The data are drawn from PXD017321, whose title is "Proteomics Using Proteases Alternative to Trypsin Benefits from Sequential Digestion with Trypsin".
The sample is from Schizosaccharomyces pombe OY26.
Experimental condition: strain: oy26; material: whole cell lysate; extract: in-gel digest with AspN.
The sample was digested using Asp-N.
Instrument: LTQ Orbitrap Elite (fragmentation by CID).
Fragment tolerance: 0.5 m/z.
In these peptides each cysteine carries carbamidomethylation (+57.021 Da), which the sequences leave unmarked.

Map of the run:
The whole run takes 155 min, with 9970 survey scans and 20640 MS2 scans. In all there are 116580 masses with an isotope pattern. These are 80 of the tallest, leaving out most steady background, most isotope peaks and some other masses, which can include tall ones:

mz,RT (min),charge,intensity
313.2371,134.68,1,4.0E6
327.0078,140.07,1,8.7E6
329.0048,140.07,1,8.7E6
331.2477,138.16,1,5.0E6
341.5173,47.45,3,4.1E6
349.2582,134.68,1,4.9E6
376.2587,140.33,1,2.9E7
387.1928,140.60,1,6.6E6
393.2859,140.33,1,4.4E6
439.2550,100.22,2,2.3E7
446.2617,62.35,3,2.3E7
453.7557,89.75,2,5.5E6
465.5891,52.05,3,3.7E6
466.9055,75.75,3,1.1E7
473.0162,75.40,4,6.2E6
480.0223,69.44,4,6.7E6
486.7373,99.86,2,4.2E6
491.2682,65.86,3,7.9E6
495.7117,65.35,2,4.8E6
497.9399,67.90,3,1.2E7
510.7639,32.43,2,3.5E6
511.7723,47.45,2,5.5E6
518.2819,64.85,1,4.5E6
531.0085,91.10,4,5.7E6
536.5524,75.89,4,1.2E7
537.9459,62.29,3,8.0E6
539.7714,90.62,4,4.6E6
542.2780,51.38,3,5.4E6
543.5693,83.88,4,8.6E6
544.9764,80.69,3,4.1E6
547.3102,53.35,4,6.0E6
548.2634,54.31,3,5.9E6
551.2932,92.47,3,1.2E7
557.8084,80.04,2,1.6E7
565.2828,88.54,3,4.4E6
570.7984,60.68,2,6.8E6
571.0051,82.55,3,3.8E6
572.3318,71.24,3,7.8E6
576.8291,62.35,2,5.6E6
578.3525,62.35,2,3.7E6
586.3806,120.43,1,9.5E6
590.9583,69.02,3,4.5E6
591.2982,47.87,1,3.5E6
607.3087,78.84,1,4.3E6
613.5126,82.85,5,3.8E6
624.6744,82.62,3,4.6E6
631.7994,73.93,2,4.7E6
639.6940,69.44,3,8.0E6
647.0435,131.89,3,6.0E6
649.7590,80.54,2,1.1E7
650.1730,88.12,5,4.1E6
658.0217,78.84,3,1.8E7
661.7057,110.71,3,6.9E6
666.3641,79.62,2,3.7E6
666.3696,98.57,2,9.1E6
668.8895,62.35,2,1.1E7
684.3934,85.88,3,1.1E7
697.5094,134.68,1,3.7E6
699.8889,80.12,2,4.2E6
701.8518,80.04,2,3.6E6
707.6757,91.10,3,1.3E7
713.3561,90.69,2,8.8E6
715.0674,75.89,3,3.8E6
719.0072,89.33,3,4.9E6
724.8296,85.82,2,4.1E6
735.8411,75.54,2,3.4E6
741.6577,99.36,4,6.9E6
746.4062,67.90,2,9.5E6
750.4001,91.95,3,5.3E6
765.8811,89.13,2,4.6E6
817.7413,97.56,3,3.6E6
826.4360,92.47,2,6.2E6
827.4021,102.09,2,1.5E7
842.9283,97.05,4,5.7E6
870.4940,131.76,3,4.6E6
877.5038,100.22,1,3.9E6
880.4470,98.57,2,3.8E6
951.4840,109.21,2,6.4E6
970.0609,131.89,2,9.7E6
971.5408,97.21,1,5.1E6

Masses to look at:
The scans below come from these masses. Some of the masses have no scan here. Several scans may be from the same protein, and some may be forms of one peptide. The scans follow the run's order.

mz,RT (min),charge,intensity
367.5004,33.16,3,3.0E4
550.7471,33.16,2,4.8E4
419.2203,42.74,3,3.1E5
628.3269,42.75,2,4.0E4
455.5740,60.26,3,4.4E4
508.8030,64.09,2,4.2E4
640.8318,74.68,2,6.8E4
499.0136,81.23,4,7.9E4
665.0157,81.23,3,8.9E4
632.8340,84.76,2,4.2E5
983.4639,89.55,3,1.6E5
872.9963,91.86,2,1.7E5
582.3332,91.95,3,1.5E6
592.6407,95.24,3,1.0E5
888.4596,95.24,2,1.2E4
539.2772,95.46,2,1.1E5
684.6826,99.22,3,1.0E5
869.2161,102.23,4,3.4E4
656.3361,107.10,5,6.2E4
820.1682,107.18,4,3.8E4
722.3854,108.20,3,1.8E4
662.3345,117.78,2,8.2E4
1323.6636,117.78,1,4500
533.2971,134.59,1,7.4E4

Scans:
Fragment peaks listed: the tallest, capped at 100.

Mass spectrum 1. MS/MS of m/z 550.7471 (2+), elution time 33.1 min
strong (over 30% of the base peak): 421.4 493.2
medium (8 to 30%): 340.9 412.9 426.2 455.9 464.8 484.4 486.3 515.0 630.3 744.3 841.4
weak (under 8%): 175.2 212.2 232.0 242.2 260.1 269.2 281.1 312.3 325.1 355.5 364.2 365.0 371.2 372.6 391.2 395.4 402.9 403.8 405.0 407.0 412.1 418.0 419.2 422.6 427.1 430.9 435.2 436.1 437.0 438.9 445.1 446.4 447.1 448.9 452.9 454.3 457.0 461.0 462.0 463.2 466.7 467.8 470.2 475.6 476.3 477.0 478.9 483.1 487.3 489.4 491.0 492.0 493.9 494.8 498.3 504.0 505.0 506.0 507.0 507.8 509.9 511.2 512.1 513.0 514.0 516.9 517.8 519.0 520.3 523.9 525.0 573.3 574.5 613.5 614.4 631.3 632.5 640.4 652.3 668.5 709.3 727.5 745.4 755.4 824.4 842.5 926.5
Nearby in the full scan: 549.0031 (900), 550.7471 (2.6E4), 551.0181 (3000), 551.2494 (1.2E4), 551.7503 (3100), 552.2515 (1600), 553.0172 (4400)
Shortlist:
* DGSPNGFNHR, probability 99%
Protein: Glutamine synthetase (gln1, Q09179)
Fragment annotation:
- y3, 426.2
- y4, 573.3
- y5, 630.3
- y6, 744.3
- y7, 841.4
- y7(2+), 421.4
- y8(2+), 464.8
- y9(2+), 493.2
- b3, 260.1
- b9, 926.5
- y8-18(2+), 455.9
- y9-18(2+), 484.4
- b6-17, 511.2
- y3 iso1, 427.1
- y5 iso1, 631.3
- y6 iso1, 745.4
- y7 iso1, 842.5

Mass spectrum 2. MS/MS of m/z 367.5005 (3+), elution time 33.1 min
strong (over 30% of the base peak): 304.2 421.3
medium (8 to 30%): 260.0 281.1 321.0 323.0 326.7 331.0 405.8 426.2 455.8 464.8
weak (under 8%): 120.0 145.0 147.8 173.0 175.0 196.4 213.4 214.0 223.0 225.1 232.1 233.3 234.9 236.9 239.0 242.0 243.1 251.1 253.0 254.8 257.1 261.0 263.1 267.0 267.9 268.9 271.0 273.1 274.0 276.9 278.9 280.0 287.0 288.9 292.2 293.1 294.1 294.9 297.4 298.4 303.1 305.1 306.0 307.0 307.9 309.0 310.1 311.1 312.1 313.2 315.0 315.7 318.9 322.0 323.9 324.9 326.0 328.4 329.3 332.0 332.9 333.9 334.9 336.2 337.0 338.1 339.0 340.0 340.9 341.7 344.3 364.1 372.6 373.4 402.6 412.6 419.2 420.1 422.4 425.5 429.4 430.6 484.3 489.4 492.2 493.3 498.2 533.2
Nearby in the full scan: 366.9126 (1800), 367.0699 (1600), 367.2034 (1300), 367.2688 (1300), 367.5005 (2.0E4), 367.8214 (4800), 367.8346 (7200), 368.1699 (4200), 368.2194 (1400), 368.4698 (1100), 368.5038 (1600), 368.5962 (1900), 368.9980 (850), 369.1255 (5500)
The same neutral mass as scan 1, at another charge and at about the same time. The peaks in common include scan 1's b3, y3, y7(2+) and y8(2+).
Shortlist:
* DGSPNGFNHR, probability 99%
Protein: Glutamine synthetase (gln1, Q09179)
Fragment annotation:
- y1, 175.0
- y3, 426.2
- y7(2+), 421.3
- y7(3+), 281.1
- y8(2+), 464.8
- b2, 173.0
- b3, 260.0
- y8-18(3+), 304.2

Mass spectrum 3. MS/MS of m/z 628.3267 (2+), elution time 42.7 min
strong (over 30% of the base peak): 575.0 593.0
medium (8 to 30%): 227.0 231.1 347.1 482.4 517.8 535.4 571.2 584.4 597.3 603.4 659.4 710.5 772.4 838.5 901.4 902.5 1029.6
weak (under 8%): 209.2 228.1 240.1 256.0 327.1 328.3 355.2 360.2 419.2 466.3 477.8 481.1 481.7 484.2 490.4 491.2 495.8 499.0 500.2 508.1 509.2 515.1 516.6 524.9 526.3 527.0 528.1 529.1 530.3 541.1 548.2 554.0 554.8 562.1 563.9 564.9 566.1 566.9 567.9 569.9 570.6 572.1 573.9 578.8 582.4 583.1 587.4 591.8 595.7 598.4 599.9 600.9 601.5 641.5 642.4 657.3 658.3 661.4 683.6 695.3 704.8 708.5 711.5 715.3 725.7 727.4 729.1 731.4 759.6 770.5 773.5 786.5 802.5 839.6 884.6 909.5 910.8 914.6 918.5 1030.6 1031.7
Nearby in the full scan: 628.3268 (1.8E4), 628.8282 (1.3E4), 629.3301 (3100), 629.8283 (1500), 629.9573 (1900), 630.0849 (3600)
Shortlist:
* DACAKLLEKHA, probability 99%
Protein: Glutamine synthetase (gln1, Q09179)
Fragment annotation:
- y2, 227.0
- y3, 355.2
- y4, 484.2
- y5, 597.3
- y6, 710.5
- y7, 838.5
- y8, 909.5
- y9(2+), 535.4
- b3, 347.1
- b6, 659.4
- b7, 772.4
- b8, 901.4
- b9, 1029.6
- b10-18(2+), 575.0
- y6 iso1, 711.5
- b7 iso1, 773.5
- y7 iso1, 839.6
- b8 iso1, 902.5
- b9 iso1, 1030.6

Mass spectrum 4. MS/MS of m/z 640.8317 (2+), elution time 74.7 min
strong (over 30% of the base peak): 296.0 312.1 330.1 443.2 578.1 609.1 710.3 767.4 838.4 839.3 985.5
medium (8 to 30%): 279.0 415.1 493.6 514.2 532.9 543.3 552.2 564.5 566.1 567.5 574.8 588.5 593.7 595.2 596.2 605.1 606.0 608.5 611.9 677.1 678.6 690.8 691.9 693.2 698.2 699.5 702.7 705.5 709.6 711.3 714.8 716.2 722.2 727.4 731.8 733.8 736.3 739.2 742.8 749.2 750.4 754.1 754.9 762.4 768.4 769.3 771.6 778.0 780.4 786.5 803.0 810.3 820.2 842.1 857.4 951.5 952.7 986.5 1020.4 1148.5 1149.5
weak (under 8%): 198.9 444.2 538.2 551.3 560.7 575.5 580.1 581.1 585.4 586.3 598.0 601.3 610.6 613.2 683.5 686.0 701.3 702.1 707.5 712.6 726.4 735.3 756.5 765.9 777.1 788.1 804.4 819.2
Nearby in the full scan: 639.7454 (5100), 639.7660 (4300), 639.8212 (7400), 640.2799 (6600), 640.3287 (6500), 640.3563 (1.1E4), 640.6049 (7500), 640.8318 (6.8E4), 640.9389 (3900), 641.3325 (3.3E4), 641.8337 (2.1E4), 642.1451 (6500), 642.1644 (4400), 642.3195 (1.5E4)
Shortlist:
* DTLLKPVAM[Oxidation]YN, probability 99%
Protein: Glutamine synthetase (gln1, Q09179)
Fragment annotation:
- y2, 296.0
- y4, 514.2
- y5, 613.2
- y6, 710.3
- y7, 838.4
- y8, 951.5
- y9(2+), 532.9
- b3, 330.1
- b7, 767.4
- b9, 985.5
- b10, 1148.5
- y2-17, 279.0
- y5-17, 596.2
- y6-17, 693.2
- b2-18, 198.9
- b3-18, 312.1
- a4, 415.1
- b4 or y3, 443.2
- y6 iso1, 711.3
- b7 iso1, 768.4
- y7 iso1, 839.3
- b9 iso1, 986.5
- b10 iso1, 1149.5

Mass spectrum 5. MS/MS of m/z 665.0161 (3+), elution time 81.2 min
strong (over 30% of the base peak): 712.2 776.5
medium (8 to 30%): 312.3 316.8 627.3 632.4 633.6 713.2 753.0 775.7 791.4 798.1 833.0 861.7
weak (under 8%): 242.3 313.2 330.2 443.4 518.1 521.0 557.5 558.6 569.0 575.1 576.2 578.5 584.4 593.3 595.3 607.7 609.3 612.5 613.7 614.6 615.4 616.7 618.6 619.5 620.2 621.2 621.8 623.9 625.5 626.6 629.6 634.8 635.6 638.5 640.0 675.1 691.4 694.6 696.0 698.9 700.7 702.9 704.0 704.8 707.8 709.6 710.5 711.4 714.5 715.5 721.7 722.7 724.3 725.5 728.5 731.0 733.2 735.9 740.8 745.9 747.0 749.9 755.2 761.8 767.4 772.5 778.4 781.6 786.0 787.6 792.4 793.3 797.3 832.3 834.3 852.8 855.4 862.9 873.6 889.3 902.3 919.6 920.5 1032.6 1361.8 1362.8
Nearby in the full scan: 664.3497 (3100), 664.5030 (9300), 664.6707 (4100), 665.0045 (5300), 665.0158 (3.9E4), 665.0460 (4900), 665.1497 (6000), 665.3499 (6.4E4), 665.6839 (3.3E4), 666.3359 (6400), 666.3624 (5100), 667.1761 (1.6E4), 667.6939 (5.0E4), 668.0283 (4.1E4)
Shortlist:
* DTLLKPVAMYNDPFRRG, probability 99%
Protein: Glutamine synthetase (gln1, Q09179)
Fragment annotation:
- y5, 632.4
- y5(2+), 316.8
- y7, 861.7
- y12(2+), 712.2
- y13(2+), 775.7
- b3, 330.2
- b7, 767.4
- b11(2+), 623.9
- b12, 1361.8
- b3-18, 312.3

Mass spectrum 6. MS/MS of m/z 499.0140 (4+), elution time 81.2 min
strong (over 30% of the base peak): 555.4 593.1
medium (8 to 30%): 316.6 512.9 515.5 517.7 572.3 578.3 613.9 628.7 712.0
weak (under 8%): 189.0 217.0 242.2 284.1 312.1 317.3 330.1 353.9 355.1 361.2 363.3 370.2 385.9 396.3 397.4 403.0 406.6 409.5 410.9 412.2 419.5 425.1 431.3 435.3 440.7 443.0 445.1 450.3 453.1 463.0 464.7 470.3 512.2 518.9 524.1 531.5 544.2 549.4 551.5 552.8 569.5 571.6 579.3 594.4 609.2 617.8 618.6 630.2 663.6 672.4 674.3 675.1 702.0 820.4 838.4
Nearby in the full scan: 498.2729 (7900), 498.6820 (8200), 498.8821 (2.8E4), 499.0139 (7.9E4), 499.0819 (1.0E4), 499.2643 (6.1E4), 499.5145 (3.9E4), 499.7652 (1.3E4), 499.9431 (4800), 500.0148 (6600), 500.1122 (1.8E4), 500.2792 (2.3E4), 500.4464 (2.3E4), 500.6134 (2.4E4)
Shortlist:
* DTLLKPVAMYNDPFRRG, probability 99%
Protein: Glutamine synthetase (gln1, Q09179)
Fragment annotation:
- y5(2+), 316.6
- y7(2+), 431.3
- y8(2+), 512.9
- y9(2+), 578.3
- y10(2+), 613.9
- y12(2+), 712.0
- y13(3+), 517.7
- y14(3+), 555.4
- y15(3+), 593.1
- b2, 217.0
- b3-18, 312.1
- a2, 189.0

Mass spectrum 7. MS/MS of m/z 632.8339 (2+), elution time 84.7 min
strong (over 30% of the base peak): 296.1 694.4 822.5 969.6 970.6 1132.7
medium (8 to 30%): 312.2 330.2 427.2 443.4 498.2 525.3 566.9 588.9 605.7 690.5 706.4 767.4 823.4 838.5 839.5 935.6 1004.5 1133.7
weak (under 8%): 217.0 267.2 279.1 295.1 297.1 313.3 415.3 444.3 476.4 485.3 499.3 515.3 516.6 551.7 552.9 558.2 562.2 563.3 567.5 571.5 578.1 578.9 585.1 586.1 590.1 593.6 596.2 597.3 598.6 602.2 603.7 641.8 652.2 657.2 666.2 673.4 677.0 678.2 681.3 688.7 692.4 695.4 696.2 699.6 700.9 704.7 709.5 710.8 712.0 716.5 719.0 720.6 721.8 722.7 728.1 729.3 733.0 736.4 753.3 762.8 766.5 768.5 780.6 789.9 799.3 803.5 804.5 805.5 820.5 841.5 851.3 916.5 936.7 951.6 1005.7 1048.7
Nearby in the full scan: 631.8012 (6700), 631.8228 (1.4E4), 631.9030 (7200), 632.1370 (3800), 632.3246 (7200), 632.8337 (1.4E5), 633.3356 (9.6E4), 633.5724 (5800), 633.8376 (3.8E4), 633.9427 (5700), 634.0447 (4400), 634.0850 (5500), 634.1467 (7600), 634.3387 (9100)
Relative to scan 4, this peptide measures about 16.00 Da lighter. Shared peaks include scan 4's b3, b7 and y2. Shifted by that mass: that scan's b9 to 969.6, b10 to 1132.7, y4 to 498.2, y5 to 597.3, y6 to 694.4.
Shortlist:
* DTLLKPVAMYN, probability 99%
Protein: Glutamine synthetase (gln1, Q09179)
Fragment annotation:
- y2, 296.1
- y3, 427.2
- y4, 498.2
- y5, 597.3
- y6, 694.4
- y7, 822.5
- y8, 935.6
- y9, 1048.7
- y9(2+), 525.3
- b3, 330.2
- b4, 443.4
- b7, 767.4
- b8, 838.5
- b9, 969.6
- b10, 1132.7
- b3-18, 312.2
- b8-18, 820.5
- b9-18, 951.6
- a4, 415.3
- b4 iso1, 444.3
- y4 iso1, 499.3
- y6 iso1, 695.4
- b7 iso1, 768.5
- y7 iso1, 823.4
- b8 iso1, 839.5
- y8 iso1, 936.7
- b9 iso1, 970.6
- b10 iso1, 1133.7

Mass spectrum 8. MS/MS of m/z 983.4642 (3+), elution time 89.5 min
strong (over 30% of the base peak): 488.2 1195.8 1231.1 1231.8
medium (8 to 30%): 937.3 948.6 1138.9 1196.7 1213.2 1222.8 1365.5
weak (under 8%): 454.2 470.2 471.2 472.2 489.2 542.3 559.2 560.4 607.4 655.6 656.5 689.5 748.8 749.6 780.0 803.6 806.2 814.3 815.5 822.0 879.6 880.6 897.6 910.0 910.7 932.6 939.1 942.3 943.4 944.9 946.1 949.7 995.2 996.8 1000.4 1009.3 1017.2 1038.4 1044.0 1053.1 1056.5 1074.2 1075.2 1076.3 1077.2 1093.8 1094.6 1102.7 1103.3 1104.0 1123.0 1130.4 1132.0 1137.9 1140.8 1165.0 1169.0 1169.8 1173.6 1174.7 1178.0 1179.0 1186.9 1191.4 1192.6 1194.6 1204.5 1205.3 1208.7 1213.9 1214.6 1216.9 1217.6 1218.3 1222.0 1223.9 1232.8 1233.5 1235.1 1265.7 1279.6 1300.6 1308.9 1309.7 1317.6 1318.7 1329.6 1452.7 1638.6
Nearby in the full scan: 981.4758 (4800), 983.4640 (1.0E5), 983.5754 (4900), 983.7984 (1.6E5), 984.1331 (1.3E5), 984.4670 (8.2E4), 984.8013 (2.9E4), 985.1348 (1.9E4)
Shortlist:
* DAKPSSIDQLRVWNFDGSSTGQAPGNNS, probability 99%
Protein: Glutamine synthetase (gln1, Q09179)
Fragment annotation:
- y5, 488.2
- y6, 559.2
- y10, 932.6
- y13, 1191.4
- y25(2+), 1317.6
- b8, 814.3
- b15(2+), 879.6
- b16(2+), 937.3
- b22(2+), 1195.8
- b23(2+), 1231.1
- b26(2+), 1365.5
- b27(3+), 948.6
- y5-18, 470.2
- y5 iso1, 489.2
- y13 iso1, 1192.6

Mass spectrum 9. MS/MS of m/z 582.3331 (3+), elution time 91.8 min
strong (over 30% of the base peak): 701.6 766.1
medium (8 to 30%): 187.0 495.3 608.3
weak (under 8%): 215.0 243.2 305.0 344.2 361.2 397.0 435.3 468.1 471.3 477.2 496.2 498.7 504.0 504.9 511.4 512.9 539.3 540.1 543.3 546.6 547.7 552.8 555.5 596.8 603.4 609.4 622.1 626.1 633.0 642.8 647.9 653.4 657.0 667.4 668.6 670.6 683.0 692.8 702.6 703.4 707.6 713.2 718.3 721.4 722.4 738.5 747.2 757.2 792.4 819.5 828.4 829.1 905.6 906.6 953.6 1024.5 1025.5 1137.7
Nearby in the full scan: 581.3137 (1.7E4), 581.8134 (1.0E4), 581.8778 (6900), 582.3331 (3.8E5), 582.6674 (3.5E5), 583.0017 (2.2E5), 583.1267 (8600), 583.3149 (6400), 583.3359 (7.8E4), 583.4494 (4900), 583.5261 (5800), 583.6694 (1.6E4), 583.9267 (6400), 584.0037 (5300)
Shortlist:
* DVEPLLSKAAILNKYA, probability 99%
Protein: Glutamine synthetase (gln1, Q09179)
Fragment annotation:
- y4, 495.3
- y5, 608.3
- y6, 721.4
- y6(2+), 361.2
- y7, 792.4
- y10(2+), 540.1
- y13(2+), 701.6
- y14(2+), 766.1
- b2, 215.0
- b3, 344.2
- b10, 1024.5
- b10(2+), 512.9
- b11, 1137.7
- b12(2+), 626.1
- b14(2+), 747.2
- b15(2+), 828.4
- a2, 187.0
- y5 iso1, 609.4
- y6 iso1, 722.4
- b10 iso1, 1025.5

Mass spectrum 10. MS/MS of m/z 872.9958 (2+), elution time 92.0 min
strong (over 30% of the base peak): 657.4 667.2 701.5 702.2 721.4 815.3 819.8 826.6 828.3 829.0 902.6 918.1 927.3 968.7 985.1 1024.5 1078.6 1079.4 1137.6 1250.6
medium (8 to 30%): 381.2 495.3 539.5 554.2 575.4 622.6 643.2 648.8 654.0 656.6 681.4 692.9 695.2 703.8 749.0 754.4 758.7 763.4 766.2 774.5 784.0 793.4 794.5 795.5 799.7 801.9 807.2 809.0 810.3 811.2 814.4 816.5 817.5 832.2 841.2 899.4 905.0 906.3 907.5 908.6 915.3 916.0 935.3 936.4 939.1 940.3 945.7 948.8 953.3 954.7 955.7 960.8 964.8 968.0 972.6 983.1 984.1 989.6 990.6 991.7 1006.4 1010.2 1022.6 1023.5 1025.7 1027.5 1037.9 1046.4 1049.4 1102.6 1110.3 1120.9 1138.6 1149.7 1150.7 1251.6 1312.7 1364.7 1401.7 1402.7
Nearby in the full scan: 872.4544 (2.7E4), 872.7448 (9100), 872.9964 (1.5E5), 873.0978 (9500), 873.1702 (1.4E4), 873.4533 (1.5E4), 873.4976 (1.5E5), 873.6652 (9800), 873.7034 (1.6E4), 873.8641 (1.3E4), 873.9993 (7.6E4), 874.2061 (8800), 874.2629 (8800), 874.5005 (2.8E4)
Same neutral mass as scan 9, at another charge and at about the same time. Shared peaks include that scan's b10, b11, y4, y6 and y13(2+).
Shortlist:
* DVEPLLSKAAILNKYA, probability 99%
Protein: Glutamine synthetase (gln1, Q09179)
Fragment annotation:
- y3, 381.2
- y4, 495.3
- y6, 721.4
- y10, 1078.6
- y13, 1401.7
- y13(2+), 701.5
- y15(2+), 815.3
- b5, 554.2
- b6, 667.2
- b7, 754.4
- b10, 1024.5
- b11, 1137.6
- b12, 1250.6
- b13, 1364.7
- b10-18, 1006.4
- b10 iso1, 1025.7
- y10 iso1, 1079.4
- b11 iso1, 1138.6
- b12 iso1, 1251.6
- y13 iso1, 1402.7

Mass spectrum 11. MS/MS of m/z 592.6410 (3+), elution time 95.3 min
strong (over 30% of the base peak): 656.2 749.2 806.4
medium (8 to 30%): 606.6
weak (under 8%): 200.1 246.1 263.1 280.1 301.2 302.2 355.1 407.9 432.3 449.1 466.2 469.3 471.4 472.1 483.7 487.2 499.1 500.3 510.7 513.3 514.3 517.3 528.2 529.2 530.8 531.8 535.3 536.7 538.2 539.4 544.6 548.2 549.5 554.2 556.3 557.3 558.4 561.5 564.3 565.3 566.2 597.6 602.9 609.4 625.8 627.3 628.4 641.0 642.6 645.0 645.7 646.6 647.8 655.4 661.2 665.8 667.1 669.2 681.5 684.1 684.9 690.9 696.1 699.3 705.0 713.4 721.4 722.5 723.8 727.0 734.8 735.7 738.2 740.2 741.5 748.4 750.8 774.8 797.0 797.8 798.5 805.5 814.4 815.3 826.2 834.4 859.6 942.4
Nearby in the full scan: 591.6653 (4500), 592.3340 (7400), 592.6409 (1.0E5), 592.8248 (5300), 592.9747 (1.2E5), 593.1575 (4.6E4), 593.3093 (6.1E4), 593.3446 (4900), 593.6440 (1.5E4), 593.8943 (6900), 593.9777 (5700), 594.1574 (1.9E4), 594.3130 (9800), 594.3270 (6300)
Shortlist:
* DAKPSSIDQLRVWNF, probability 99%
Protein: Glutamine synthetase (gln1, Q09179)
Fragment annotation:
- y2, 280.1
- y3, 466.2
- y4, 565.3
- y5, 721.4
- b7, 699.3
- b8, 814.4
- b8(2+), 407.9
- b10(2+), 528.2
- b11(2+), 606.6
- b12(2+), 656.2
- b13(2+), 749.2
- y2-17, 263.1
- y3-17, 449.1
- y4 iso1, 566.2
- b8 iso1, 815.3

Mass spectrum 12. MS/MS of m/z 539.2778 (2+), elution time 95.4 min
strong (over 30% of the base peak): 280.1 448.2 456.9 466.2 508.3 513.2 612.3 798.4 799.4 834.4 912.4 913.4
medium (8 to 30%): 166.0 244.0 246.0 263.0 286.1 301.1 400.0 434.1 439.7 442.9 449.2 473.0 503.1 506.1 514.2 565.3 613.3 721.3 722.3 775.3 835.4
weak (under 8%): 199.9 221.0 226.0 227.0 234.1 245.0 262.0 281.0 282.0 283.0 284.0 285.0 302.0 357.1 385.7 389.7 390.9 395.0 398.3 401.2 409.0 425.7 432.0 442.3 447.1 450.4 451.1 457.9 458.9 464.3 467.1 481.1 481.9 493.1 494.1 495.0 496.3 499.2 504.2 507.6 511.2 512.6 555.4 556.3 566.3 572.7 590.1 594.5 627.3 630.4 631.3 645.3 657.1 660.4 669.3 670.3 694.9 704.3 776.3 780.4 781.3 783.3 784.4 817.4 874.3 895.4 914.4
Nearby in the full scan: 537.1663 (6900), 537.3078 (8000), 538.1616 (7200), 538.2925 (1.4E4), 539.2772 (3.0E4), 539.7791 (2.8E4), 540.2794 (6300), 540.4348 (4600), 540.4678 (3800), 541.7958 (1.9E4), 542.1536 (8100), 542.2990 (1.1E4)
Against scan 11, this peptide measures about 698.36 Da lighter. Shared peaks include that scan's y2, y3, y4 and y5.
Shortlist:
* DQLRVWNF, probability 99%
Protein: Glutamine synthetase (gln1, Q09179)
Fragment annotation:
- y1, 166.0
- y2, 280.1
- y3, 466.2
- y4, 565.3
- y5, 721.3
- y6, 834.4
- b2, 244.0
- b3, 357.1
- b4, 513.2
- b5, 612.3
- b6, 798.4
- b7, 912.4
- b7(2+), 456.9
- y2-18, 262.0
- y2-17, 263.0
- y3-18, 448.2
- y5-17, 704.3
- y6-17, 817.4
- b2-18, 226.0
- b2-17, 227.0
- b6-18, 780.4
- b6-17, 781.3
- b7-17, 895.4
- y3-18 iso1, 449.2
- y3 iso1, 467.1
- b4 iso1, 514.2
- y4 iso1, 566.3
- b5 iso1, 613.3
- y5 iso1, 722.3
- b6 iso1, 799.4
- y6 iso1, 835.4

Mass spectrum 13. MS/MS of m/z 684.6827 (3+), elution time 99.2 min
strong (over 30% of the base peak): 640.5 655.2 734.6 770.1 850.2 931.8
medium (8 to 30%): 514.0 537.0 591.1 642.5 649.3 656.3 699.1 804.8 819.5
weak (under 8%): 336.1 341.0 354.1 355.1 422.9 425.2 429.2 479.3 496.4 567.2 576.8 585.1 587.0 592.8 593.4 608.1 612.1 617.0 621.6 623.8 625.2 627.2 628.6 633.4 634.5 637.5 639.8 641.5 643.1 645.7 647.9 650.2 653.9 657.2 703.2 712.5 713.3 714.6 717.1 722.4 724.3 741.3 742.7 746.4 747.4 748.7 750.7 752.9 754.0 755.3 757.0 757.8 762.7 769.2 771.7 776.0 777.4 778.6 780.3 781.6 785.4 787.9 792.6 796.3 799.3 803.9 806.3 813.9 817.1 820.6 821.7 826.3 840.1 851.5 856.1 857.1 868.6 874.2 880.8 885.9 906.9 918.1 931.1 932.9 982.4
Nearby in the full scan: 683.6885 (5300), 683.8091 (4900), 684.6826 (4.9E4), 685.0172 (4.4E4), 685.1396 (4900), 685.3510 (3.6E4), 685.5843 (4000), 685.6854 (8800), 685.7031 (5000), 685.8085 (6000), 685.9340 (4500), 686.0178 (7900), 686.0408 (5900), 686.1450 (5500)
Shortlist:
* DPFRRGDNILVLAACYTA, probability 99%
Protein: Glutamine synthetase (gln1, Q09179)
Fragment annotation:
- y3, 354.1
- y4, 514.0
- y5, 585.1
- y7, 769.2
- b11(2+), 642.5
- b12(2+), 699.1
- b13(2+), 734.6
- b14(2+), 770.1
- b15(2+), 850.2
- b16(2+), 931.8
- b17(3+) or b5-17, 655.2

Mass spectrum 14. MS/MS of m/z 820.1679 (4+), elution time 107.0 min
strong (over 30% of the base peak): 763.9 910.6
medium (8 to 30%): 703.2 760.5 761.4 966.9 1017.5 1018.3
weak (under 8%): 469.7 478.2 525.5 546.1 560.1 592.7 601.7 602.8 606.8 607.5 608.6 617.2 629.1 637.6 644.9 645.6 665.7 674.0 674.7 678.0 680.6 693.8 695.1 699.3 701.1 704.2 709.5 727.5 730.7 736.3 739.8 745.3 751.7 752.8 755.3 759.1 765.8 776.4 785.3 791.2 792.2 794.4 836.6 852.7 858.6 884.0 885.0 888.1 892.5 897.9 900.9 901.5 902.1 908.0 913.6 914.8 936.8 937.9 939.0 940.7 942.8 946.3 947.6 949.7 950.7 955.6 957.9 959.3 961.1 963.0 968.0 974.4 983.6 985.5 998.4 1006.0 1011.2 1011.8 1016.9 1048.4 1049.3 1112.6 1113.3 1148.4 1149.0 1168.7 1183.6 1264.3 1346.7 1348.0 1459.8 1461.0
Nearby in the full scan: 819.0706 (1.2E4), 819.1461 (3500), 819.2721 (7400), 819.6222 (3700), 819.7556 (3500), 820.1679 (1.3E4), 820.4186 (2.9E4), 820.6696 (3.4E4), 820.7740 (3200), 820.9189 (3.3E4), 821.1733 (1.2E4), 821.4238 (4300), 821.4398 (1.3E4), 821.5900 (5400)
Shortlist:
* DLPQNGKVMAEYIWIDGFNHLRSKTMTL, probability 99%
Protein: Glutamine synthetase (gln1, Q09179)
Fragment annotation:
- y12(2+), 703.2
- y13(2+), 760.5
- y16(2+), 966.9
- y26(3+), 1017.5
- b9, 983.6
- b11, 1183.6
- b13, 1459.8
- b13 iso1, 1461.0

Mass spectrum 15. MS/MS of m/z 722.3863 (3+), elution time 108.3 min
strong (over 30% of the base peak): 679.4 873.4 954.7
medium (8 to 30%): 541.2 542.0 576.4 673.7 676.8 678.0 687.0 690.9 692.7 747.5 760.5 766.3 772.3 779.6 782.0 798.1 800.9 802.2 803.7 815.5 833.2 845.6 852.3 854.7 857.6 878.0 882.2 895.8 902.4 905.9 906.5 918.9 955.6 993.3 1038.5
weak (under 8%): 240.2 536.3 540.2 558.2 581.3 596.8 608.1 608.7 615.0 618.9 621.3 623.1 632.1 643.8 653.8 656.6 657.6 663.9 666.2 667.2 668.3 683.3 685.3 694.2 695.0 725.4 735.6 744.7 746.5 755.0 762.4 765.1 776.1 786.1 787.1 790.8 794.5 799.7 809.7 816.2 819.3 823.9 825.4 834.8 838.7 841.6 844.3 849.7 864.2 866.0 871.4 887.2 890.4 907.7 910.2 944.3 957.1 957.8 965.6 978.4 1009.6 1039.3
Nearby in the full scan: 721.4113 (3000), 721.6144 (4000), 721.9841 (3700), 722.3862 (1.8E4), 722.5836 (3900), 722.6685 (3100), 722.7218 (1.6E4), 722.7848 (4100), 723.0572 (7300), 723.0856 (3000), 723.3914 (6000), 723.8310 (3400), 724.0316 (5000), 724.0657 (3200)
Shortlist:
* [Acetyl]-SQYDVEPLLSKAAILNKYA, probability 75%
Protein: Glutamine synthetase (gln1, Q09179), if the peptide is right
Fragment annotation:
- y14(2+), 766.3
- y15(2+), 815.5
- y16(2+), 873.4
- y17(2+), 954.7
- y18(3+), 679.4
- b4, 536.3
- b14(2+), 779.6
- b18(2+), 1038.5
- y8-18, 845.6

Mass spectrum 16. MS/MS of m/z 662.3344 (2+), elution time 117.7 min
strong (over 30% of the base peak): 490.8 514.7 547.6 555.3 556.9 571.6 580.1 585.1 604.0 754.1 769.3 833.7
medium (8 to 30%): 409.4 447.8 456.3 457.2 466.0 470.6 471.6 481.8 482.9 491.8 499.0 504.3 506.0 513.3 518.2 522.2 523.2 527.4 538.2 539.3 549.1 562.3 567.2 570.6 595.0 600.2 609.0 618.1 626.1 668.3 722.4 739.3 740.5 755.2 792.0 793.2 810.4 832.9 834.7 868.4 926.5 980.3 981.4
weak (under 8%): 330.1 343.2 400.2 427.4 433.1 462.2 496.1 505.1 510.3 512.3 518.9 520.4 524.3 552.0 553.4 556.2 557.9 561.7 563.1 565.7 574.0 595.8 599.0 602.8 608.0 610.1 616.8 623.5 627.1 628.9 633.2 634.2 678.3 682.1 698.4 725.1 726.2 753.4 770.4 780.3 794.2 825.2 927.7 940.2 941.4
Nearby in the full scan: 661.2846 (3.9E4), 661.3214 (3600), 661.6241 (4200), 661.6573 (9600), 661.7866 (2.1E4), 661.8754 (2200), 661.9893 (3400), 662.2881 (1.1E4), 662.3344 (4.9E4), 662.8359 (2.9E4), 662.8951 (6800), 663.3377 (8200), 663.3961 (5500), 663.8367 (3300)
Shortlist:
* DNILVLAACYTA, probability 99%
Protein: Glutamine synthetase (gln1, Q09179)
Fragment annotation:
- y5, 585.1
- y7, 769.3
- y8, 868.4
- y9, 981.4
- b3, 343.2
- b4, 456.3
- b5, 555.3
- b6, 668.3
- b7, 739.3
- b8, 810.4
- y4-18, 496.1
- y5-18, 567.2
- b5-17, 538.2
- b7-17, 722.4
- b5 iso1, 556.2
- y7 iso1, 770.4

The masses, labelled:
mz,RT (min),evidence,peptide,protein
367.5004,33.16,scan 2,DGSPNGFNHR,gln1
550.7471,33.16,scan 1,DGSPNGFNHR,gln1
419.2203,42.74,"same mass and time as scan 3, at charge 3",DACAKLLEKHA,gln1
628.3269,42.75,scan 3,DACAKLLEKHA,gln1
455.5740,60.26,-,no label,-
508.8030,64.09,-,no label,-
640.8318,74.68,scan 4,DTLLKPVAM[Oxidation]YN,gln1
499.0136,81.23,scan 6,DTLLKPVAMYNDPFRRG,gln1
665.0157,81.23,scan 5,DTLLKPVAMYNDPFRRG,gln1
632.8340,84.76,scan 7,DTLLKPVAMYN,gln1
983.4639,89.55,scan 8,DAKPSSIDQLRVWNFDGSSTGQAPGNNS,gln1
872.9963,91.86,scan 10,DVEPLLSKAAILNKYA,gln1
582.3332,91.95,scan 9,DVEPLLSKAAILNKYA,gln1
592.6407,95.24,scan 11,DAKPSSIDQLRVWNF,gln1
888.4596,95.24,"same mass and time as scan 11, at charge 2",DAKPSSIDQLRVWNF,gln1
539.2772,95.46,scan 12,DQLRVWNF,gln1
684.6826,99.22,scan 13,DPFRRGDNILVLAACYTA,gln1
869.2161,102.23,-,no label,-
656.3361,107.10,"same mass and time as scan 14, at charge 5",DLPQNGKVMAEYIWIDGFNHLRSKTMTL,gln1
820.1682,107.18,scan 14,DLPQNGKVMAEYIWIDGFNHLRSKTMTL,gln1
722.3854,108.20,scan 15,[Acetyl]-SQYDVEPLLSKAAILNKYA (uncertain),"gln1, if the peptide is right"
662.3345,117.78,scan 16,DNILVLAACYTA,gln1
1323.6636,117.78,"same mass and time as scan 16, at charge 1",DNILVLAACYTA,gln1
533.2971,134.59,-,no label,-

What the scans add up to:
- Scans 1, 2, 3, 4, 5, 6, 7, 8, 9, 10, 11, 12, 13, 14 and 16: 11 peptides of Glutamine synthetase (gln1, Q09179). These scans cover residues 5-126 of its 359 residues. Scan 15 may belong here too.